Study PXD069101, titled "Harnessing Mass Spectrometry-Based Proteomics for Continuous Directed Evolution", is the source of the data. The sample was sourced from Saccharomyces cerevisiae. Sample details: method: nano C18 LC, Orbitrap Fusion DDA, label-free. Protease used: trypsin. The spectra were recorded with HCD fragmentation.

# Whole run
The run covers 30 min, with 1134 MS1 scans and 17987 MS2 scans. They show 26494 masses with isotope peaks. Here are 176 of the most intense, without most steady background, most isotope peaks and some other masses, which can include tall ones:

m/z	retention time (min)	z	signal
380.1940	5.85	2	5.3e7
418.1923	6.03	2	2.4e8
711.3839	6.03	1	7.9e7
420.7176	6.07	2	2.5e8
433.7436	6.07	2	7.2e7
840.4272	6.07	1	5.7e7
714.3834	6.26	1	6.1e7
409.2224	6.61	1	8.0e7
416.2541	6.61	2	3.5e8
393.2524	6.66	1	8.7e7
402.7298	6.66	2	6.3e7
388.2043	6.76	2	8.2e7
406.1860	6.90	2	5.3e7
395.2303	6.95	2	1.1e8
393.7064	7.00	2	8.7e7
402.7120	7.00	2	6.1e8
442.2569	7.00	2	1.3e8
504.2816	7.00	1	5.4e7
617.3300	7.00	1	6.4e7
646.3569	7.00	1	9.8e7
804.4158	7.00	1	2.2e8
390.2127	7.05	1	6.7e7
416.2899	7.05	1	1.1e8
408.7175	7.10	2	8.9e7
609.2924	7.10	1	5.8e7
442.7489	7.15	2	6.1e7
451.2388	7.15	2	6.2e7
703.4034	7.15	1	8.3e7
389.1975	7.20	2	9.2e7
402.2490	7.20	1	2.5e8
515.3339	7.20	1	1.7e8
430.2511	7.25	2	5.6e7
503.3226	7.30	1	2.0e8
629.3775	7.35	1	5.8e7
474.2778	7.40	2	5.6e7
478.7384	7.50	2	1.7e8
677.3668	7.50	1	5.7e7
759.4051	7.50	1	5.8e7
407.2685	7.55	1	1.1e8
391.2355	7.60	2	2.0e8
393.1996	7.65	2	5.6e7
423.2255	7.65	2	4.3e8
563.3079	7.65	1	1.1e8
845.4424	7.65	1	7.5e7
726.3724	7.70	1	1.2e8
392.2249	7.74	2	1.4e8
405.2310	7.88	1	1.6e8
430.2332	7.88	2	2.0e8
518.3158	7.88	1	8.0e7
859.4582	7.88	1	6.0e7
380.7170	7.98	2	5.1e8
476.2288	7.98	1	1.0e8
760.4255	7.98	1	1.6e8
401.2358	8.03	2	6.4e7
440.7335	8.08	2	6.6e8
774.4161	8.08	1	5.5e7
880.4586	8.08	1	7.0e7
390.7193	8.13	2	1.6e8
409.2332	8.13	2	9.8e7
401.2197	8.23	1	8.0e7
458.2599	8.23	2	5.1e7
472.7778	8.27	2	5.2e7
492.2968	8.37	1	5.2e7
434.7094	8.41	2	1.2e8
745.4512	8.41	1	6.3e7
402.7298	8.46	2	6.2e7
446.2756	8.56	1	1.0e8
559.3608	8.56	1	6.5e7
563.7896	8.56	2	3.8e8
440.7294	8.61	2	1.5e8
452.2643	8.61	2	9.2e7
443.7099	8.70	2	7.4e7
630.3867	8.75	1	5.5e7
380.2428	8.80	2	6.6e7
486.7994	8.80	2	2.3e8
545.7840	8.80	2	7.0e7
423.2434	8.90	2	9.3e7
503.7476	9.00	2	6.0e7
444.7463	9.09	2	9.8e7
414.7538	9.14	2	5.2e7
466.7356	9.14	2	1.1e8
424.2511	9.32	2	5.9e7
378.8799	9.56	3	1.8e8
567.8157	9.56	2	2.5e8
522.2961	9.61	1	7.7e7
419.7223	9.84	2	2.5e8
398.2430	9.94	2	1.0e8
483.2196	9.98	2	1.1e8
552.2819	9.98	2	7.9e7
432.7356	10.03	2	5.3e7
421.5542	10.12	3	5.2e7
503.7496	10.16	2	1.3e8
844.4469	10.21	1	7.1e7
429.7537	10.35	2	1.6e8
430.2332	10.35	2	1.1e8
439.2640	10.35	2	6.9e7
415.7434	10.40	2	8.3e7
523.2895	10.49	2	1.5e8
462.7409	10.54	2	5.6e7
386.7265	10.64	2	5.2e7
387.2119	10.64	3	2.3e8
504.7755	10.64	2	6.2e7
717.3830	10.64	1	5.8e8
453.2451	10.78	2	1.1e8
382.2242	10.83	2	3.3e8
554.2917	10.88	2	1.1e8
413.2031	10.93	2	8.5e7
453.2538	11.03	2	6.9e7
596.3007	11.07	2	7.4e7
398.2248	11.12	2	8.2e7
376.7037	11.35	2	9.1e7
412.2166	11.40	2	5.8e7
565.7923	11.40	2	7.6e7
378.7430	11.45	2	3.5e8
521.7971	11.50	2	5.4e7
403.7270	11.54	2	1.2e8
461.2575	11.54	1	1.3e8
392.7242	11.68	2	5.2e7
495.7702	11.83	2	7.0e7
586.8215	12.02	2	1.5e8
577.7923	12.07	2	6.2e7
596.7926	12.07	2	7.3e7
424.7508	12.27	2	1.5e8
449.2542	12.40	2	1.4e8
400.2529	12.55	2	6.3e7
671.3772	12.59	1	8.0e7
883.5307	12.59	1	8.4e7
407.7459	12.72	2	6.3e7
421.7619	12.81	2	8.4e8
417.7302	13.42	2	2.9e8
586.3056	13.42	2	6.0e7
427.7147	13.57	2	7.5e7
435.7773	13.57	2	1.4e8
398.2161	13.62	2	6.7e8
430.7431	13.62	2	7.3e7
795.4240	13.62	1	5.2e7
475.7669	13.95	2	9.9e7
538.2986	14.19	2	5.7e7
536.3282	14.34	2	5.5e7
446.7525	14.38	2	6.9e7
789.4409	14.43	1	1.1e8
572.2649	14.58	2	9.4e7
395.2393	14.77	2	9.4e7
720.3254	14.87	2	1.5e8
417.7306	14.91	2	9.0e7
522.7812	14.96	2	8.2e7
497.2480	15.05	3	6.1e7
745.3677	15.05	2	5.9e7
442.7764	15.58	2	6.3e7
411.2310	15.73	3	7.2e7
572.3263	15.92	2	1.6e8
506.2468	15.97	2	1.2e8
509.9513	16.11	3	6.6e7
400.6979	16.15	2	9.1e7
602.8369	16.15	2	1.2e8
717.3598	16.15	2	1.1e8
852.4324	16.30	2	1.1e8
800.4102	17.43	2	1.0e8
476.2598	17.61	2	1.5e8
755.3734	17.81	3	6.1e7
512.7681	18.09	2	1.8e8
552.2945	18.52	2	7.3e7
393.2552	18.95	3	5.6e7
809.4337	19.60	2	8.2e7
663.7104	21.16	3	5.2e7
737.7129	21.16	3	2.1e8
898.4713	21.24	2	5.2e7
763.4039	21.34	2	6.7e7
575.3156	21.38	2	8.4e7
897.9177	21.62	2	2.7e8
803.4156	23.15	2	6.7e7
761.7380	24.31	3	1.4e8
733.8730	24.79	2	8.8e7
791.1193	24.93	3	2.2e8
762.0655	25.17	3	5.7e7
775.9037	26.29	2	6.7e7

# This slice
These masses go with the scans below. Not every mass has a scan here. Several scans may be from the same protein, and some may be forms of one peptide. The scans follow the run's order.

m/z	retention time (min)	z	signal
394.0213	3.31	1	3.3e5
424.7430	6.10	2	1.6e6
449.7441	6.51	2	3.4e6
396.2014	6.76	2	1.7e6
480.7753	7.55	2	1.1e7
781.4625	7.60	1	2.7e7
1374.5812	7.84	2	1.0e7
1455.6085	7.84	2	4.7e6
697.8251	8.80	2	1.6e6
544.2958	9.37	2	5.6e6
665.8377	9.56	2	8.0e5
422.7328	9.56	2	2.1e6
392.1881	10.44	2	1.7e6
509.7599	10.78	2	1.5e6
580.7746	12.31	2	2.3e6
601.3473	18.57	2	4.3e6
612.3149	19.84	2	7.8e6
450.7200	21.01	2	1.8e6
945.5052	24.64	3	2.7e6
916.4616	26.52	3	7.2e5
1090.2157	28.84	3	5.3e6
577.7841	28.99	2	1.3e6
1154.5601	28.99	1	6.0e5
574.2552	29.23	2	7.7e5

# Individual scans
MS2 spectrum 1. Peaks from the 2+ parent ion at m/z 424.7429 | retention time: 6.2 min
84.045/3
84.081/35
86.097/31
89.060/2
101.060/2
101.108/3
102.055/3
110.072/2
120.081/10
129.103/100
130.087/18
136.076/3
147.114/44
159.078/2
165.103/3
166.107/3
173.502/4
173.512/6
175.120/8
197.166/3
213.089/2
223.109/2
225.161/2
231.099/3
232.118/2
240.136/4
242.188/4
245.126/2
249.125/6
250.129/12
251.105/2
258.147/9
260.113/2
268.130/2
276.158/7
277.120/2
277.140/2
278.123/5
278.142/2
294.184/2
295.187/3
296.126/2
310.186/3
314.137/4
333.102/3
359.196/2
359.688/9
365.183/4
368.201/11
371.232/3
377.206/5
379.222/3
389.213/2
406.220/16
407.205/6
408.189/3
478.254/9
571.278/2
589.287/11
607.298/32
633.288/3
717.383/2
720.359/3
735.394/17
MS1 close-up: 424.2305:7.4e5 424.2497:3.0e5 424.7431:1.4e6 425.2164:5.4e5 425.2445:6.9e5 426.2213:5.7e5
ID: LKETTEK
Posterior probability: 99%
Other possibilities: none close
Fragment assignments: 84.045 = E-H2O immonium, 84.081 = K-NH3 immonium, 86.097 = L/I immonium, 101.108 = K immonium, 102.055 = E immonium, 129.103 = y(1)-H2O, 130.087 = y(1)-NH3, 147.114 = y(1), 213.089 = internal ET-H2O, 225.161 = b(2)-NH3, 231.099 = internal ET, 242.188 = b(2), 258.147 = y(2)-H2O, 276.158 = y(2), 359.196 = y(3)-H2O, 359.688 = y(6)-NH3++, 368.201 = y(6)++, 371.232 = b(3), 377.206 = y(3), 478.254 = y(4), 589.287 = y(5)-H2O, 607.298 = y(5), 717.383 = y(6)-H2O, 735.394 = y(6)

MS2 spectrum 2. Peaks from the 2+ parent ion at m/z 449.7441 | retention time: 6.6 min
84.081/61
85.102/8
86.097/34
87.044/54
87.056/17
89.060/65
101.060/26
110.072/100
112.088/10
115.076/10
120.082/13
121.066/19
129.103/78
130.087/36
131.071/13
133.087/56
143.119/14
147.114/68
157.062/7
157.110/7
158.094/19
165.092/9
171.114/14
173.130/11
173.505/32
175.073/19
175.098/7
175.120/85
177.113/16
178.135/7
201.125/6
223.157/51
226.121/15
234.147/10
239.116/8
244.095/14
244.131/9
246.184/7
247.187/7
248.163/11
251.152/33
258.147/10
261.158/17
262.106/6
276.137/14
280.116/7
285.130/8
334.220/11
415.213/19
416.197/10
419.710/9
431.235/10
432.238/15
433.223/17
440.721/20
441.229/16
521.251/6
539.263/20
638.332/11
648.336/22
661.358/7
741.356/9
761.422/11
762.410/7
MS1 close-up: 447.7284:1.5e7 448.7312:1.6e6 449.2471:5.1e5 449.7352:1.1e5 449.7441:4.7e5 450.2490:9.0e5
ID: HISSNVNK
Posterior probability: 99%
Other possibilities: none close
Fragment assignments: 84.081 = K-NH3 immonium, 86.097 = L/I immonium, 87.056 = N immonium, 110.072 = H immonium, 129.103 = y(1)-H2O, 130.087 = y(1)-NH3, 147.114 = y(1), 223.157 = a(2), 244.131 = y(2)-NH3, 251.152 = b(2), 261.158 = y(2), 441.229 = precursor-NH3++, 521.251 = b(5)-H2O, 539.263 = b(5), 638.332 = b(6), 648.336 = y(6), 761.422 = y(7)

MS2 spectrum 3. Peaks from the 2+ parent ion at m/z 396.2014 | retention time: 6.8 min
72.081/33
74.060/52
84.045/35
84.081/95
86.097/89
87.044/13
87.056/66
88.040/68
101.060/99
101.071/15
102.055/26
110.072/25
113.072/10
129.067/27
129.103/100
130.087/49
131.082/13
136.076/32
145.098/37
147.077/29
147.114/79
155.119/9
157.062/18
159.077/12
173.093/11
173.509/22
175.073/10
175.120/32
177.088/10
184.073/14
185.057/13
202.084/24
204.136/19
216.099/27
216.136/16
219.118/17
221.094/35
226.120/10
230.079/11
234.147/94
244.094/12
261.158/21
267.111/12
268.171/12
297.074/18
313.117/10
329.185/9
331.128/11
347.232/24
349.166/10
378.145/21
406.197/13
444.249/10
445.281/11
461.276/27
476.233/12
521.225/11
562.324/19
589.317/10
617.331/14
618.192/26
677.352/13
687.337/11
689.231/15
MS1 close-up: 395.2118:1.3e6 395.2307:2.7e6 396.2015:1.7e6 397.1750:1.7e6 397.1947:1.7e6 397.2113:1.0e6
ID: NESNSLK
Posterior probability: 90%
Other possibilities: none close
Fragment assignments: 84.045 = E-H2O immonium, 84.081 = K-NH3 immonium, 86.097 = L/I immonium, 87.056 = a(1), 102.055 = E immonium, 129.103 = y(1)-H2O, 130.087 = y(1)-NH3, 147.114 = y(1), 216.099 = a(2), 244.094 = b(2), 313.117 = b(3)-H2O, 331.128 = b(3), 347.232 = y(3), 444.249 = y(4)-NH3, 461.276 = y(4), 677.352 = y(6)

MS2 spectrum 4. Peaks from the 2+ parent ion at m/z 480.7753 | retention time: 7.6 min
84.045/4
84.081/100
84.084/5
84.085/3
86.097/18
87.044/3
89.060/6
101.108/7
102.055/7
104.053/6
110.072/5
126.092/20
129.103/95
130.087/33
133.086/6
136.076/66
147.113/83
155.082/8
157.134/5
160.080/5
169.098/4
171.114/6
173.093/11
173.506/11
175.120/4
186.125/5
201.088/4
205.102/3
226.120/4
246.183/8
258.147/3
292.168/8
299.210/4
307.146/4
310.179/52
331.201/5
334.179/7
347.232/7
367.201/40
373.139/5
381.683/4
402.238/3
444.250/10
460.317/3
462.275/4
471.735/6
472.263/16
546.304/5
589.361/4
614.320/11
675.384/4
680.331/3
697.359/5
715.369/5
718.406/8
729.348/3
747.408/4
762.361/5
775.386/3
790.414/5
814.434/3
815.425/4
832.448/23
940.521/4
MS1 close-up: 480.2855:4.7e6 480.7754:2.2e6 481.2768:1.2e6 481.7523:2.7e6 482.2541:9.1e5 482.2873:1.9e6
ID: KNEELTVK
Posterior probability: 99%
Other possibilities: none close
Fragment assignments: 84.045 = E-H2O immonium, 84.081 = K-NH3 immonium, 86.097 = L/I immonium, 101.108 = a(1), 102.055 = E immonium, 129.103 = y(1)-H2O, 130.087 = y(1)-NH3, 147.113 = y(1), 226.120 = b(2)-NH3, 246.183 = y(2), 347.232 = y(3), 373.139 = internal NEE, 460.317 = y(4), 472.263 = precursor-NH3++, 589.361 = y(5), 614.320 = b(5), 697.359 = b(6)-H2O, 715.369 = b(6), 718.406 = y(6), 814.434 = b(7), 815.425 = y(7)-NH3, 832.448 = y(7)

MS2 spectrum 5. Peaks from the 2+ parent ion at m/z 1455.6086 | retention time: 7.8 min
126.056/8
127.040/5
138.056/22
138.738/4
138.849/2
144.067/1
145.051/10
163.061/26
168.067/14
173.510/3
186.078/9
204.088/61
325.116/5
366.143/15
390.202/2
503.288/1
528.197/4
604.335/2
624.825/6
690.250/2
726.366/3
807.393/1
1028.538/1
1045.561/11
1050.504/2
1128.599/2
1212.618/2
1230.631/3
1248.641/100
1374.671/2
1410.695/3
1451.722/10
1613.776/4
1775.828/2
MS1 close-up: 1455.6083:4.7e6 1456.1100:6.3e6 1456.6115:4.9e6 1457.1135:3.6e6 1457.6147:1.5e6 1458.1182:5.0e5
ID: VVNETIQDK carrying about 1865 Da of N-glycan of unsettled composition
Posterior probability: 90%
Other possibilities: none close
Fragment assignments: 138.056 = HexNAc fragment, 144.067 = HexNAc fragment, 168.067 = HexNAc-2H2O, 186.078 = HexNAc-H2O, 204.088 = HexNAc, 366.143 = HexHexNAc, 390.202 = y(3), 503.288 = y(4), 528.197 = Hex2HexNAc, 604.335 = y(5), 624.825 = Y1++, 726.366 = Y2++, 807.393 = Y3++, 1045.561 = Y0, 1248.641 = Y1, 1451.722 = Y2, 1613.776 = Y3, 1775.828 = Y4

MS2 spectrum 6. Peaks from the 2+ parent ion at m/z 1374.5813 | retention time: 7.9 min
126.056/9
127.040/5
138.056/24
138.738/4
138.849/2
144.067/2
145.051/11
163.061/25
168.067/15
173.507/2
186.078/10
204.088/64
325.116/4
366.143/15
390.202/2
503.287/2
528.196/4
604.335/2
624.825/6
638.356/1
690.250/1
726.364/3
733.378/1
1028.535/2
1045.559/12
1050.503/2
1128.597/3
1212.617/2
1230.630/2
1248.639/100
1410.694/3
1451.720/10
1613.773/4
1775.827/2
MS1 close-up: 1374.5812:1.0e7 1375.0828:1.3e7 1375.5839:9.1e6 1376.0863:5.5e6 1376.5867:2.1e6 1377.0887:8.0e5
ID: VVNETIQDK, glycosylated (about 1703 Da of glycan, composition uncertain)
Posterior probability: 90%
Other possibilities: none close
Fragment assignments: 138.056 = HexNAc fragment, 144.067 = HexNAc fragment, 168.067 = HexNAc-2H2O, 186.078 = HexNAc-H2O, 204.088 = HexNAc, 366.143 = HexHexNAc, 390.202 = y(3), 503.287 = y(4), 528.196 = Hex2HexNAc, 604.335 = y(5), 624.825 = Y1++, 638.356 = b(6)-H2O, 726.364 = Y2++, 733.378 = y(6), 1045.559 = Y0, 1248.639 = Y1, 1451.720 = Y2, 1613.773 = Y3, 1775.827 = Y4

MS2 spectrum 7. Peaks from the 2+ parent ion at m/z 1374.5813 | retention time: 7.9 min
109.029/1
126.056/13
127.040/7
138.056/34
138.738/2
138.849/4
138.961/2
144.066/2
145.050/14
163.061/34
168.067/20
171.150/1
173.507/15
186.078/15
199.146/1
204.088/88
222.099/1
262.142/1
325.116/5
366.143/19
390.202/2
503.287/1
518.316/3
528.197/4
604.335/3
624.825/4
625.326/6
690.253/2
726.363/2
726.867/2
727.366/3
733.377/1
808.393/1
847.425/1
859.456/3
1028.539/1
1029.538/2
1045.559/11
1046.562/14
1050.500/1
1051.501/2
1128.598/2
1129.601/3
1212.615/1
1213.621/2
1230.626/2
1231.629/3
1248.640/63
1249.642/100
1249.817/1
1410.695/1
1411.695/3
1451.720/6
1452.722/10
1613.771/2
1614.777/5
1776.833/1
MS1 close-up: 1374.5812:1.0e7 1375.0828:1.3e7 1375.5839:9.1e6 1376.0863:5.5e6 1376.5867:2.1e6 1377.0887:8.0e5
ID: VVNETIQDK with an N-glycan of about 1703 Da, composition not settled
Posterior probability: 90%
Other possibilities: none close
Fragment assignments: 138.056 = HexNAc fragment, 144.066 = HexNAc fragment, 168.067 = HexNAc-2H2O, 171.150 = a(2), 186.078 = HexNAc-H2O, 199.146 = b(2), 204.088 = HexNAc, 262.142 = y(2), 366.143 = HexHexNAc, 390.202 = y(3), 503.287 = y(4), 528.197 = Hex2HexNAc, 604.335 = y(5), 624.825 = Y1++, 726.363 = Y2++, 726.867 = Y2++ isotope, 727.366 = Y2++ 2nd isotope, 733.377 = y(6), 847.425 = y(7), 1045.559 = Y0, 1046.562 = Y0 isotope, 1248.640 = Y1, 1451.720 = Y2, 1452.722 = Y2 isotope, 1613.771 = Y3

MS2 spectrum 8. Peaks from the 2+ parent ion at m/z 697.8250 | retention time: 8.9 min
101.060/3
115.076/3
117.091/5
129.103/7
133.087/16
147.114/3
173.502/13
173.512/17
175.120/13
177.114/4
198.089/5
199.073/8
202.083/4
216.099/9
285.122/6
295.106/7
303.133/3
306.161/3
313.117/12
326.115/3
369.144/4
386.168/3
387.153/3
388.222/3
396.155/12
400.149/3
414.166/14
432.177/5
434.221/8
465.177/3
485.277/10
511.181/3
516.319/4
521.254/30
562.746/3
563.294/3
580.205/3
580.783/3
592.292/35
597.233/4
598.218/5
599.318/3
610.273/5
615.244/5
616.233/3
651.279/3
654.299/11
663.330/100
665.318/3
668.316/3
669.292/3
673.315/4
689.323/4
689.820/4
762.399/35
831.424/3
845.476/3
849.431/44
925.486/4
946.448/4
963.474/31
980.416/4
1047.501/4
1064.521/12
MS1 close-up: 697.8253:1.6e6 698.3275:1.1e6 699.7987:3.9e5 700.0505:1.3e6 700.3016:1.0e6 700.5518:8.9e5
ID: ESNTNSVAASQMR
Posterior probability: 99%
Other possibilities: none close
Fragment assignments: 175.120 = y(1), 198.089 = internal NT-H2O, 199.073 = b(2)-H2O, 202.083 = internal SN, 216.099 = internal NT, 303.133 = a(3), 306.161 = y(2), 313.117 = b(3)-H2O, 414.166 = b(4)-H2O, 432.177 = b(4), 434.221 = y(3), 521.254 = y(4), 580.783 = y(11)-H2O++, 592.292 = y(5), 615.244 = b(6)-H2O, 663.330 = y(6), 762.399 = y(7), 831.424 = y(8)-H2O, 849.431 = y(8), 946.448 = y(9)-NH3, 963.474 = y(9), 1047.501 = y(10)-NH3, 1064.521 = y(10)

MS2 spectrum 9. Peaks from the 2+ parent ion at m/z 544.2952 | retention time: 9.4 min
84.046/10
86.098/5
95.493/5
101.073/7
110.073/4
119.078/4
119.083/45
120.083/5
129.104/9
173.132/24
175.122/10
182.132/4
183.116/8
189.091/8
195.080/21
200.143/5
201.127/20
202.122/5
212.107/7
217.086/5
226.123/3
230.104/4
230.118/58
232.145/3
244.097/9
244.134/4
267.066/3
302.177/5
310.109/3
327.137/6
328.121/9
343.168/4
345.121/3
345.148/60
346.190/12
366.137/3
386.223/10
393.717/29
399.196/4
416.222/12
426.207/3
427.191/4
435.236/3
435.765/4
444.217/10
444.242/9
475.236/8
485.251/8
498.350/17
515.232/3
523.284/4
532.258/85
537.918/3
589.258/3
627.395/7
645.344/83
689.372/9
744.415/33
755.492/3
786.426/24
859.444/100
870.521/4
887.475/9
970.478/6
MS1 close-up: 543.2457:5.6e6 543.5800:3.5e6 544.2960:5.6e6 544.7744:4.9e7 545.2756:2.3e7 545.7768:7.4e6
ID: TVTPGSEQIR
Posterior probability: 55%
Other possibilities: none close
Fragment assignments: 84.046 = E-H2O immonium, 86.098 = L/I immonium, 101.073 = Q immonium, 173.132 = a(2), 175.122 = y(1), 183.116 = b(2)-H2O, 201.127 = b(2), 302.177 = b(3), 393.717 = y(7)++, 435.236 = y(8)-H2O++, 444.242 = y(8)++, 689.372 = y(6), 786.426 = y(7), 887.475 = y(8)

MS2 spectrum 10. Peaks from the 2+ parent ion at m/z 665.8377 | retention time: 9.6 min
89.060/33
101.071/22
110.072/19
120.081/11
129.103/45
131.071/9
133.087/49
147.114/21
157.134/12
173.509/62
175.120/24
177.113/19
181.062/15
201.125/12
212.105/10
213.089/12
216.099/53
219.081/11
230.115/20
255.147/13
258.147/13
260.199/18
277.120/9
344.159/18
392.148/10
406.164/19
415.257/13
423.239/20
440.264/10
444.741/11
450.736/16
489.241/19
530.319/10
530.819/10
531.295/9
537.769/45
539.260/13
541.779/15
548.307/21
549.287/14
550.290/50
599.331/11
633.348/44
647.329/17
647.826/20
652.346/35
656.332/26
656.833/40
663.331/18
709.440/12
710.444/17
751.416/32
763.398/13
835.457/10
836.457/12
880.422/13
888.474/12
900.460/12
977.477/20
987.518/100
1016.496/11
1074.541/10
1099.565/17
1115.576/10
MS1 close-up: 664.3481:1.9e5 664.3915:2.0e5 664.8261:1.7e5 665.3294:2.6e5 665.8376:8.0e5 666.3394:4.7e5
ID: SQQPENVSNLSK
Posterior probability: 50%
Other possibilities: none close
Fragment assignments: 101.071 = Q immonium, 129.103 = y(1)-H2O, 147.114 = y(1), 216.099 = b(2), 344.159 = b(3), 548.307 = y(5), 549.287 = y(10)-H2O++, 656.833 = precursor-H2O++, 987.518 = y(9), 1115.576 = y(10)

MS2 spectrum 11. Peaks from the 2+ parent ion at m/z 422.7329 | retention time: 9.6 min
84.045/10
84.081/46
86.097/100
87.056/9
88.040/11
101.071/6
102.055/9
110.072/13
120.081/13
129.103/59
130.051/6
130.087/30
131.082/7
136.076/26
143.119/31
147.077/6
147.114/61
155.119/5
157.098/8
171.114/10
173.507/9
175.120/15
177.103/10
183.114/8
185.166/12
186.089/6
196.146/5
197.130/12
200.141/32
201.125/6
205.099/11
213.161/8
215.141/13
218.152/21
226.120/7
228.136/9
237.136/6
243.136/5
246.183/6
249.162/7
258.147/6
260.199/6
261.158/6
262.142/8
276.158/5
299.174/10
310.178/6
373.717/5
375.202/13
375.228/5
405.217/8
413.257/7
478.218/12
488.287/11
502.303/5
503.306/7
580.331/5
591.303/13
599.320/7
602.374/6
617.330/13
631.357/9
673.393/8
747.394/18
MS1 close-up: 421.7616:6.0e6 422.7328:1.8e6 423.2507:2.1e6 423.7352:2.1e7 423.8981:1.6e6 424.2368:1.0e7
ID: NLELGGNK
Posterior probability: 98%
Other possibilities: none close
Fragment assignments: 84.045 = E-H2O immonium, 84.081 = K-NH3 immonium, 86.097 = L/I immonium, 87.056 = a(1), 102.055 = E immonium, 129.103 = y(1)-H2O, 130.087 = y(1)-NH3, 147.114 = y(1), 200.141 = a(2), 228.136 = b(2), 261.158 = y(2), 375.202 = y(4), 488.287 = y(5), 599.320 = y(6)-H2O, 617.330 = y(6)

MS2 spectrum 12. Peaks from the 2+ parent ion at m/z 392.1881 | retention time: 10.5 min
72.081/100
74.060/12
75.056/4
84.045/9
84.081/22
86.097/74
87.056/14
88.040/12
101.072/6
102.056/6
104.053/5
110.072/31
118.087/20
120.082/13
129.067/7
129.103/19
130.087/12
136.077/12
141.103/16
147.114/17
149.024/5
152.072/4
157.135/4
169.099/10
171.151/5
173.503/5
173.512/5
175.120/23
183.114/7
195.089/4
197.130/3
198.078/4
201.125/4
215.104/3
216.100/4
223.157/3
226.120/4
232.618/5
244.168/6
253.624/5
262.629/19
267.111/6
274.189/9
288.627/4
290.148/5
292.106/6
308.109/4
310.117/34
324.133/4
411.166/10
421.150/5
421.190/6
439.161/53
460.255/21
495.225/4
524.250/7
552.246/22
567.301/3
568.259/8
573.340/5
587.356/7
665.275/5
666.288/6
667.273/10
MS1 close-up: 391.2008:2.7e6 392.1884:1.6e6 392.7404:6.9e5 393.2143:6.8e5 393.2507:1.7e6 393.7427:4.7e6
ID: DGHEINV
Posterior probability: 80%
Other possibilities: none close
Fragment assignments: 72.081 = V immonium, 84.045 = E-H2O immonium, 86.097 = L/I immonium, 87.056 = N immonium, 88.040 = a(1), 102.056 = E immonium, 110.072 = H immonium, 118.087 = y(1), 195.089 = internal GH, 215.104 = y(2)-NH3, 267.111 = internal HE, 292.106 = b(3)-H2O, 310.117 = b(3), 324.133 = internal GHE, 411.166 = a(4), 421.150 = b(4)-H2O, 439.161 = b(4), 524.250 = a(5), 552.246 = b(5), 666.288 = b(6)

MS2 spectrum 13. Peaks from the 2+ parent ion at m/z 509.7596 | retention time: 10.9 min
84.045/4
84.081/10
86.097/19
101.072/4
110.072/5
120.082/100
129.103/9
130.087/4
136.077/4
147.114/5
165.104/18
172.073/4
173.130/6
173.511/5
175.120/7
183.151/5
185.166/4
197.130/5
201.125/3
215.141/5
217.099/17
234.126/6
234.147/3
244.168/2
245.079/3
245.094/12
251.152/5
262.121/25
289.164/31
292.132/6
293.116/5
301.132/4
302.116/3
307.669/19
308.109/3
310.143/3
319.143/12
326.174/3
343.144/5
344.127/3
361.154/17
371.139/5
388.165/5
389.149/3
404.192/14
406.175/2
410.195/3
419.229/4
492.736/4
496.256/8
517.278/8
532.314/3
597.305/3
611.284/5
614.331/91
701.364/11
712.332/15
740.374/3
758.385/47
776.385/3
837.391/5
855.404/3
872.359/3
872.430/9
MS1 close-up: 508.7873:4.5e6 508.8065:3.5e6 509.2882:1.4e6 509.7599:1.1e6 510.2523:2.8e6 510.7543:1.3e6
ID: ELDELANSK
Posterior probability: 80%
Other possibilities: none close
Fragment assignments: 84.045 = E-H2O immonium, 84.081 = K-NH3 immonium, 86.097 = L/I immonium, 129.103 = y(1)-H2O, 130.087 = y(1)-NH3, 147.114 = y(1), 215.141 = a(2), 234.147 = y(2), 419.229 = y(4), 532.314 = y(5), 776.385 = y(7)

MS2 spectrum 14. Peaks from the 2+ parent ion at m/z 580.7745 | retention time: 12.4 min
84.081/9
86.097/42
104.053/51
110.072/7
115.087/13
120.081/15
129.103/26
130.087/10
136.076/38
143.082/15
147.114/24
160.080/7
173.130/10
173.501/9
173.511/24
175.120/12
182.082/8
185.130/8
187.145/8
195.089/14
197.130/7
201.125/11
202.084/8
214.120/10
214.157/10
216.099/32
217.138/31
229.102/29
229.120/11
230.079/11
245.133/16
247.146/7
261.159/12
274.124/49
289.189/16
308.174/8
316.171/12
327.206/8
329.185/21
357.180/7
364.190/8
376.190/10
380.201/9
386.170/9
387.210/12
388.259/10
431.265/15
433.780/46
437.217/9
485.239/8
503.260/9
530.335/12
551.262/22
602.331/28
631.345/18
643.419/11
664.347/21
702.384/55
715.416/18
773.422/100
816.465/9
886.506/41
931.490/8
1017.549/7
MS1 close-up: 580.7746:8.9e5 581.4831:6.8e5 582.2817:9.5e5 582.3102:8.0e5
ID: GHLENISNNY
Posterior probability: 85%
Other possibilities: none close
Fragment assignments: 86.097 = L/I immonium, 110.072 = H immonium, 136.076 = Y immonium, 182.082 = y(1), 195.089 = b(2), 308.174 = b(3), 376.190 = b(7)++, 437.217 = b(4), 551.262 = b(5), 664.347 = b(6)

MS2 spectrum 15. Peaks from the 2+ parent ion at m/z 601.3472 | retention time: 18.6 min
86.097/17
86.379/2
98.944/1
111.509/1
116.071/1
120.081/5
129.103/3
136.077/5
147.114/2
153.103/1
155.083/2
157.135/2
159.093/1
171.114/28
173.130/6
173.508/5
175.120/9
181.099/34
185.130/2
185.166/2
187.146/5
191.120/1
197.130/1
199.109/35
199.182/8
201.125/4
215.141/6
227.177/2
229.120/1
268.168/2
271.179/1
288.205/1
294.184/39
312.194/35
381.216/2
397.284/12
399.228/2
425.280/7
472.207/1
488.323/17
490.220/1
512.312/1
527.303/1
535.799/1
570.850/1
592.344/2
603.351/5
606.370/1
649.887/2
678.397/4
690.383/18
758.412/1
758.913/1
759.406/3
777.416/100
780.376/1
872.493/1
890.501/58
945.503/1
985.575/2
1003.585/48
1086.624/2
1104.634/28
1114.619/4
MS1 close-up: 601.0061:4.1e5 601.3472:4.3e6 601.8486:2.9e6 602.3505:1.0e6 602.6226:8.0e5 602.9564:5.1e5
ID: PTLISSDSIIR
Posterior probability: 99%
Other possibilities: none close
Fragment assignments: 86.097 = L/I immonium, 171.114 = a(2), 173.130 = internal IS-CO, 175.120 = y(1), 181.099 = b(2)-H2O, 187.146 = internal TL-CO, 197.130 = internal TL-H2O, 199.109 = b(2), 199.182 = internal LI-CO, 201.125 = internal IS, 215.141 = internal TL, 227.177 = internal LI, 271.179 = y(2)-NH3, 288.205 = y(2), 294.184 = b(3)-H2O, 312.194 = b(3), 397.284 = a(4), 425.280 = b(4), 488.323 = y(4), 512.312 = b(5), 592.344 = precursor-H2O++, 603.351 = y(5), 690.383 = y(6), 759.406 = y(7)-H2O, 777.416 = y(7), 872.493 = y(8)-H2O, 890.501 = y(8), 985.575 = y(9)-H2O, 1003.585 = y(9), 1086.624 = y(10)-H2O, 1104.634 = y(10)

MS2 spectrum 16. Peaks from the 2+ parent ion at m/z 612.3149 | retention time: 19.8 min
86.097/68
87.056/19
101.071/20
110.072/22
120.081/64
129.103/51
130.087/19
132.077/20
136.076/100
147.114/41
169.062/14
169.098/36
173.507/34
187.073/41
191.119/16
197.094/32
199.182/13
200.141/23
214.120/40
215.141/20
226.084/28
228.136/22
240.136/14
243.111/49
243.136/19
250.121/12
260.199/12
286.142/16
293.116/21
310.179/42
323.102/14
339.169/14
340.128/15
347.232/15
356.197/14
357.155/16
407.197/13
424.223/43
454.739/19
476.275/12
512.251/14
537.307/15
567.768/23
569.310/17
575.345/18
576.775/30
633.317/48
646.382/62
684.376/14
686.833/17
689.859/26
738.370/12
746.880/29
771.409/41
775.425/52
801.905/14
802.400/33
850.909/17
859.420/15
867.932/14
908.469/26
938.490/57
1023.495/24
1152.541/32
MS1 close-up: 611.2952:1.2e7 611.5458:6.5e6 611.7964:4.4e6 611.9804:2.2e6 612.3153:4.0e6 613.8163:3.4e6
ID: EGVYEAVESLK
Posterior probability: 99%
Other possibilities: none close
Fragment assignments: 86.097 = L/I immonium, 129.103 = y(1)-H2O, 130.087 = y(1)-NH3, 136.076 = Y immonium, 147.114 = y(1), 169.062 = b(2)-H2O, 187.073 = b(2), 260.199 = y(2), 286.142 = b(3), 347.232 = y(3), 476.275 = y(4), 575.345 = y(5), 646.382 = y(6), 775.425 = y(7), 938.490 = y(8)

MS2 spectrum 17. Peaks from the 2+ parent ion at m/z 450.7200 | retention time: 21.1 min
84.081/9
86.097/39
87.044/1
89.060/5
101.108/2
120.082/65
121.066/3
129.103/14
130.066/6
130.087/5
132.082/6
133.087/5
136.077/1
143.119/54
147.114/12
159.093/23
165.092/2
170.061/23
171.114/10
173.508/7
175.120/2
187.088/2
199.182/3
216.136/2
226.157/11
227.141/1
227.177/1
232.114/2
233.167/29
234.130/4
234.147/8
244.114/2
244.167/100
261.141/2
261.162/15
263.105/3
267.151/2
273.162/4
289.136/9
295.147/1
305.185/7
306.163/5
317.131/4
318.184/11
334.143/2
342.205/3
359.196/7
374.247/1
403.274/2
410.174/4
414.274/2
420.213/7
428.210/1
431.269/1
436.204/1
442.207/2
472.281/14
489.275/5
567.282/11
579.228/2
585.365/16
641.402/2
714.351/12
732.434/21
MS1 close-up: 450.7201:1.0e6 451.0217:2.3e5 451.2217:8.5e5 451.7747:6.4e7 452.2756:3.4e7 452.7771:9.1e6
ID: WFFDASK
Posterior probability: 98%
Other possibilities: none close
Fragment assignments: 84.081 = K-NH3 immonium, 101.108 = K immonium, 120.082 = F immonium, 129.103 = y(1)-H2O, 130.087 = y(1)-NH3, 147.114 = y(1), 159.093 = W immonium, 216.136 = y(2)-H2O, 234.147 = y(2), 305.185 = y(3), 306.163 = a(2), 334.143 = internal FDA, 410.174 = internal FFD, 420.213 = y(4), 442.207 = precursor-NH3++, 567.282 = y(5), 714.351 = y(6)

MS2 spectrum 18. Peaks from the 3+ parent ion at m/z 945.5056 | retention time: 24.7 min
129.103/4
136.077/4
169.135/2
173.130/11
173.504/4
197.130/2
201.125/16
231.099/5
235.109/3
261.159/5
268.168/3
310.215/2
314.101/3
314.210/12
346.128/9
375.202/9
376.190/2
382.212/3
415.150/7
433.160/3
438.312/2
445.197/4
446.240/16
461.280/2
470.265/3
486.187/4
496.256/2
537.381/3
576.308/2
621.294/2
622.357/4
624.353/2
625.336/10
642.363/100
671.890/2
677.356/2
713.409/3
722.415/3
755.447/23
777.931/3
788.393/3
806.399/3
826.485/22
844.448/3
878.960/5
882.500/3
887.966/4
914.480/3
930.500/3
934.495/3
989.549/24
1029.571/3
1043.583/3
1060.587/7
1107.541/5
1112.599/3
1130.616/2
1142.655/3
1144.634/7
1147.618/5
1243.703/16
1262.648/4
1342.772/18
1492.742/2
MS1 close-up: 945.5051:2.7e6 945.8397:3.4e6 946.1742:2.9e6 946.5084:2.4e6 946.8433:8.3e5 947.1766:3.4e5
ID: SIIFDTEKPIVVTEDSAYAIPVANNK
Posterior probability: 99%
Other possibilities: none close
Fragment assignments: 129.103 = y(1)-H2O, 136.077 = Y immonium, 169.135 = internal PV-CO, 173.130 = a(2), 197.130 = internal PV, 201.125 = b(2), 231.099 = internal TE, 235.109 = internal AY, 261.159 = y(2), 268.168 = internal PVA, 310.215 = internal PIV, 314.210 = b(3), 346.128 = internal DTE, 375.202 = y(3), 376.190 = internal IFD, 382.212 = internal PVAN, 433.160 = internal TEDS, 438.312 = internal KPIV, 445.197 = internal VTED, 446.240 = y(4), 461.280 = b(4), 496.256 = internal PVANN, 576.308 = b(5), 622.357 = b(11)++, 625.336 = y(6)-NH3, 642.363 = y(6), 671.890 = b(12)++, 677.356 = b(6), 713.409 = b(13)-H2O++, 722.415 = b(13)++, 755.447 = y(7), 777.931 = b(14)-H2O++, 788.393 = b(7)-H2O, 806.399 = b(7), 826.485 = y(8), 844.448 = b(15)++, 878.960 = b(16)-H2O++, 887.966 = b(16)++, 914.480 = b(17)-H2O++, 934.495 = b(8), 989.549 = y(9), 1060.587 = y(10), 1144.634 = b(10), 1147.618 = y(11), 1243.703 = b(11), 1262.648 = y(12), 1342.772 = b(12), 1492.742 = y(14)

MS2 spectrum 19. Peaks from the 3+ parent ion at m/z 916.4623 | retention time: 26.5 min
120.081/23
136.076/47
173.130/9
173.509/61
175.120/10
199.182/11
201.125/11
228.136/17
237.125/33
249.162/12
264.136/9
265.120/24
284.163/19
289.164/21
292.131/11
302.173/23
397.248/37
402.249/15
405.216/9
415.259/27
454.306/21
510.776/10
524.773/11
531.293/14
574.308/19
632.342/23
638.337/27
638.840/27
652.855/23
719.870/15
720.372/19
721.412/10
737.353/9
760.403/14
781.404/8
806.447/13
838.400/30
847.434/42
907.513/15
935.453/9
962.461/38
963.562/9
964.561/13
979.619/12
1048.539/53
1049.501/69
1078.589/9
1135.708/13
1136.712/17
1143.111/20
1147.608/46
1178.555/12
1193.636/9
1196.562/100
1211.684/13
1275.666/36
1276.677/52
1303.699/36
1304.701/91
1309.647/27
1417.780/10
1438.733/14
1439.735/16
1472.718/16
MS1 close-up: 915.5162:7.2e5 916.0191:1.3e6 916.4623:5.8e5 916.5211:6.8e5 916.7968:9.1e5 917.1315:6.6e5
ID: IIEEHDTPLVQYIFSDSQTEINR
Posterior probability: 99%
Other possibilities: none close
Fragment assignments: 120.081 = F immonium, 136.076 = Y immonium, 175.120 = y(1), 199.182 = a(2), 228.136 = internal VQ, 264.136 = internal QY-CO, 289.164 = y(2), 292.131 = internal QY, 402.249 = y(3), 405.216 = internal QYI, 524.773 = b(9)++, 531.293 = y(4), 574.308 = b(10)++, 632.342 = y(5), 638.337 = b(11)++, 638.840 = b(11)++ isotope, 719.870 = b(12)++, 720.372 = b(12)++ isotope, 737.353 = b(6), 760.403 = y(6), 838.400 = b(7), 847.434 = y(7), 935.453 = b(8), 962.461 = y(8), 1048.539 = b(9), 1049.501 = y(9), 1147.608 = b(10), 1178.555 = y(10)-H2O, 1196.562 = y(10), 1275.666 = b(11), 1276.677 = b(11) isotope, 1309.647 = y(11), 1438.733 = b(12), 1439.735 = b(12) isotope, 1472.718 = y(12)

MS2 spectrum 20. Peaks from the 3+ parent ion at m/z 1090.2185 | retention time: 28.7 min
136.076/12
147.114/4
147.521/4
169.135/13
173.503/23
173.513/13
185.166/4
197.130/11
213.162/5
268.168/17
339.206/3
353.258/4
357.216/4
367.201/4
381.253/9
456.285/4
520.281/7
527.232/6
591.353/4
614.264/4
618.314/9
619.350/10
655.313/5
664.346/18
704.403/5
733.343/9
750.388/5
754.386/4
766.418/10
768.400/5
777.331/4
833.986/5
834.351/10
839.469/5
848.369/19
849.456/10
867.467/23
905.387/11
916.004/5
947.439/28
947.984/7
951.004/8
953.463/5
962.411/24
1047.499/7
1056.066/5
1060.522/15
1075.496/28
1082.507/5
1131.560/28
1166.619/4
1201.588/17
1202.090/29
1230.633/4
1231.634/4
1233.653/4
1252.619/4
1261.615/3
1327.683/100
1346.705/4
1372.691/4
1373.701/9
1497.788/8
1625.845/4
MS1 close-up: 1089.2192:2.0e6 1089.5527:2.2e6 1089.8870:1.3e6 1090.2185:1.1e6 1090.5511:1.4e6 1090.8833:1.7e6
ID: LVYSGVFTPPTAC[+57.0215]SYGAGLPVAIVDDQDEVK
Posterior probability: 99%
Other possibilities: none close
Fragment assignments: 136.076 = Y immonium, 147.114 = y(1), 169.135 = internal PV-CO, 185.166 = a(2), 197.130 = internal PV, 213.162 = b(2), 268.168 = internal GLP, 339.206 = internal AGLP, 357.216 = y(3)-H2O, 367.201 = internal PPTA, 381.253 = internal LPVA, 520.281 = b(5), 527.232 = internal PPTAC[+57.0215], 591.353 = a(6), 614.264 = internal PPTAC[+57.0215]S, 618.314 = y(5), 619.350 = b(6), 664.346 = y(12)++, 733.343 = y(6), 766.418 = b(7), 839.469 = a(8), 848.369 = y(7), 849.456 = b(8)-H2O, 867.467 = b(8), 947.439 = y(8), 1060.522 = y(9), 1131.560 = y(10), 1201.588 = y(23)++, 1202.090 = y(23)++ isotope, 1230.633 = y(11), 1231.634 = y(11) isotope, 1233.653 = b(12), 1327.683 = y(12), 1497.788 = y(14), 1625.845 = y(16)

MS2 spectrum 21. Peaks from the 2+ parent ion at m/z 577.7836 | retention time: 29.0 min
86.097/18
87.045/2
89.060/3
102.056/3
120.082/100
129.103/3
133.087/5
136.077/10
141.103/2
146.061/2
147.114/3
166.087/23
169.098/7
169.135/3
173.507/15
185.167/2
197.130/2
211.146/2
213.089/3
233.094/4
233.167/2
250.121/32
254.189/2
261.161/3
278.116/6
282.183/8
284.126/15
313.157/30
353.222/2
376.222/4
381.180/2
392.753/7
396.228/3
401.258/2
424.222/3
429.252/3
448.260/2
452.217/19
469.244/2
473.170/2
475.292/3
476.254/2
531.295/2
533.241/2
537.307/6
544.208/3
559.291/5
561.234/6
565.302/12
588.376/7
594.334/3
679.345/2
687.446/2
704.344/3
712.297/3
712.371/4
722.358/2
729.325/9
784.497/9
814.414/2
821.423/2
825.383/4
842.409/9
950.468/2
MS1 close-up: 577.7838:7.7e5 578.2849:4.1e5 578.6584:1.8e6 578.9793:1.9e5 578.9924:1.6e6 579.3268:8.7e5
ID: NYPDAPAIFF
Posterior probability: 99%
Other possibilities: none close
Fragment assignments: 86.097 = L/I immonium, 120.082 = F immonium, 136.077 = Y immonium, 141.103 = internal AP-CO, 166.087 = y(1), 169.098 = internal AP, 213.089 = internal PD, 233.167 = internal IF-CO, 250.121 = a(2), 261.161 = internal IF, 278.116 = b(2), 282.183 = internal PAI, 284.126 = internal PDA, 313.157 = y(2), 353.222 = internal APAI, 381.180 = internal PDAP, 429.252 = internal PAIF, 452.217 = internal PDAPA, 473.170 = b(4)-NH3, 533.241 = a(5), 544.208 = b(5)-NH3, 561.234 = b(5), 565.302 = internal PDAPAI, 594.334 = y(5), 712.297 = b(7)-NH3, 729.325 = b(7), 814.414 = a(8), 825.383 = b(8)-NH3, 842.409 = b(8)

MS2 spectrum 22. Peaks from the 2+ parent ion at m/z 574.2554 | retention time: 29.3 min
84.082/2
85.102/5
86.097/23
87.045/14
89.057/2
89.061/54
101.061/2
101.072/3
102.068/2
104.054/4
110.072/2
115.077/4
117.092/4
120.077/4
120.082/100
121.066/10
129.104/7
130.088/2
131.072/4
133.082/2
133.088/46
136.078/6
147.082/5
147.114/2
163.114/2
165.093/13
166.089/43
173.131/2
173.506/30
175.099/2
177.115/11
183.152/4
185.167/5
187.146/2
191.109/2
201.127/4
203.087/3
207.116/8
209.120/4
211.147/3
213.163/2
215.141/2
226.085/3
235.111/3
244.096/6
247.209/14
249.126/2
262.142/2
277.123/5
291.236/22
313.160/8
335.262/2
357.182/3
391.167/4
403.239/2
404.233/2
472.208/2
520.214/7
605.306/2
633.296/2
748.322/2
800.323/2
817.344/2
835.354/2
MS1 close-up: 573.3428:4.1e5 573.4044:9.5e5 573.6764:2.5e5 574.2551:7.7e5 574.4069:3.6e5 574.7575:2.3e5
ID: FENELDSFF
Posterior probability: 99%
Other possibilities: none close
Fragment assignments: 86.097 = L/I immonium, 120.082 = F immonium, 166.089 = y(1), 249.126 = a(2), 277.123 = b(2), 313.160 = y(2), 357.182 = internal NEL, 391.167 = b(3), 472.208 = internal NELD, 520.214 = b(4), 633.296 = b(5), 748.322 = b(6), 817.344 = b(7)-H2O, 835.354 = b(7)

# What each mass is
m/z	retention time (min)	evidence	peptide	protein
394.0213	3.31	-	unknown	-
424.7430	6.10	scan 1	LKETTEK	TPM1
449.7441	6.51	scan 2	HISSNVNK	SDS22
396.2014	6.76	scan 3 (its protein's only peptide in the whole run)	NESNSLK	DDC1 (rests on one peptide)
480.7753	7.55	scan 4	KNEELTVK	TPM1
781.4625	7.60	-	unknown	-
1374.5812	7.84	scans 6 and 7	VVNETIQDK, glycosylated (about 1703 Da of glycan, composition uncertain)	YGP1
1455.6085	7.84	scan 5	VVNETIQDK, glycosylated (about 1865 Da of glycan, composition uncertain)	YGP1
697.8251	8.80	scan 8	ESNTNSVAASQMR	UGP1
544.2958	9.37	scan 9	TVTPGSEQIR (uncertain)	ACO1, if the peptide is right
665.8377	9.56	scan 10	SQQPENVSNLSK (uncertain)	UGP1, if the peptide is right
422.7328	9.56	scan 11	NLELGGNK	SDS22
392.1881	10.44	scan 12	DGHEINV (uncertain)	UGP1, if the peptide is right
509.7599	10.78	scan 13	ELDELANSK (uncertain)	URA1, if the peptide is right
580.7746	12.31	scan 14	GHLENISNNY	ACO1
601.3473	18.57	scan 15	PTLISSDSIIR	YGP1
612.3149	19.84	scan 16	EGVYEAVESLK	IDH1
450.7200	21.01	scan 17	WFFDASK	YGP1
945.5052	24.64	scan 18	SIIFDTEKPIVVTEDSAYAIPVANNK	YGP1
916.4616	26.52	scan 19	IIEEHDTPLVQYIFSDSQTEINR	HFD1
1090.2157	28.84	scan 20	LVYSGVFTPPTAC[+57.0215]SYGAGLPVAIVDDQDEVK	YGP1
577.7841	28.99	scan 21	NYPDAPAIFF	URA1
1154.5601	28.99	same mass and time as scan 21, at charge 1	NYPDAPAIFF	URA1
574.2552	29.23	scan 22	FENELDSFF	UGP1

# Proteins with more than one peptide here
- Scans 1 and 4: 2 peptides of Tropomyosin-1 (TPM1, P17536). These scans cover residues 140-146 and 174-181 of its 199 residues.
- Scans 2 and 11: 2 peptides of Protein phosphatase 1 regulatory subunit SDS22 (SDS22, P36047). These scans cover residues 104-111 and 161-168 of its 338 residues.
- Scans 5, 6, 7, 15, 17, 18 and 20: 5 peptides of Protein YGP1 (YGP1, P38616). These scans cover residues 116-124, 146-171 and 186-234 of its 354 residues.
- Scans 8 and 22: 2 peptides of UTP--glucose-1-phosphate uridylyltransferase (UGP1, P32861). These scans cover residues 16-28 and 48-56 of its 499 residues. Scans 10 and 12 may belong here too.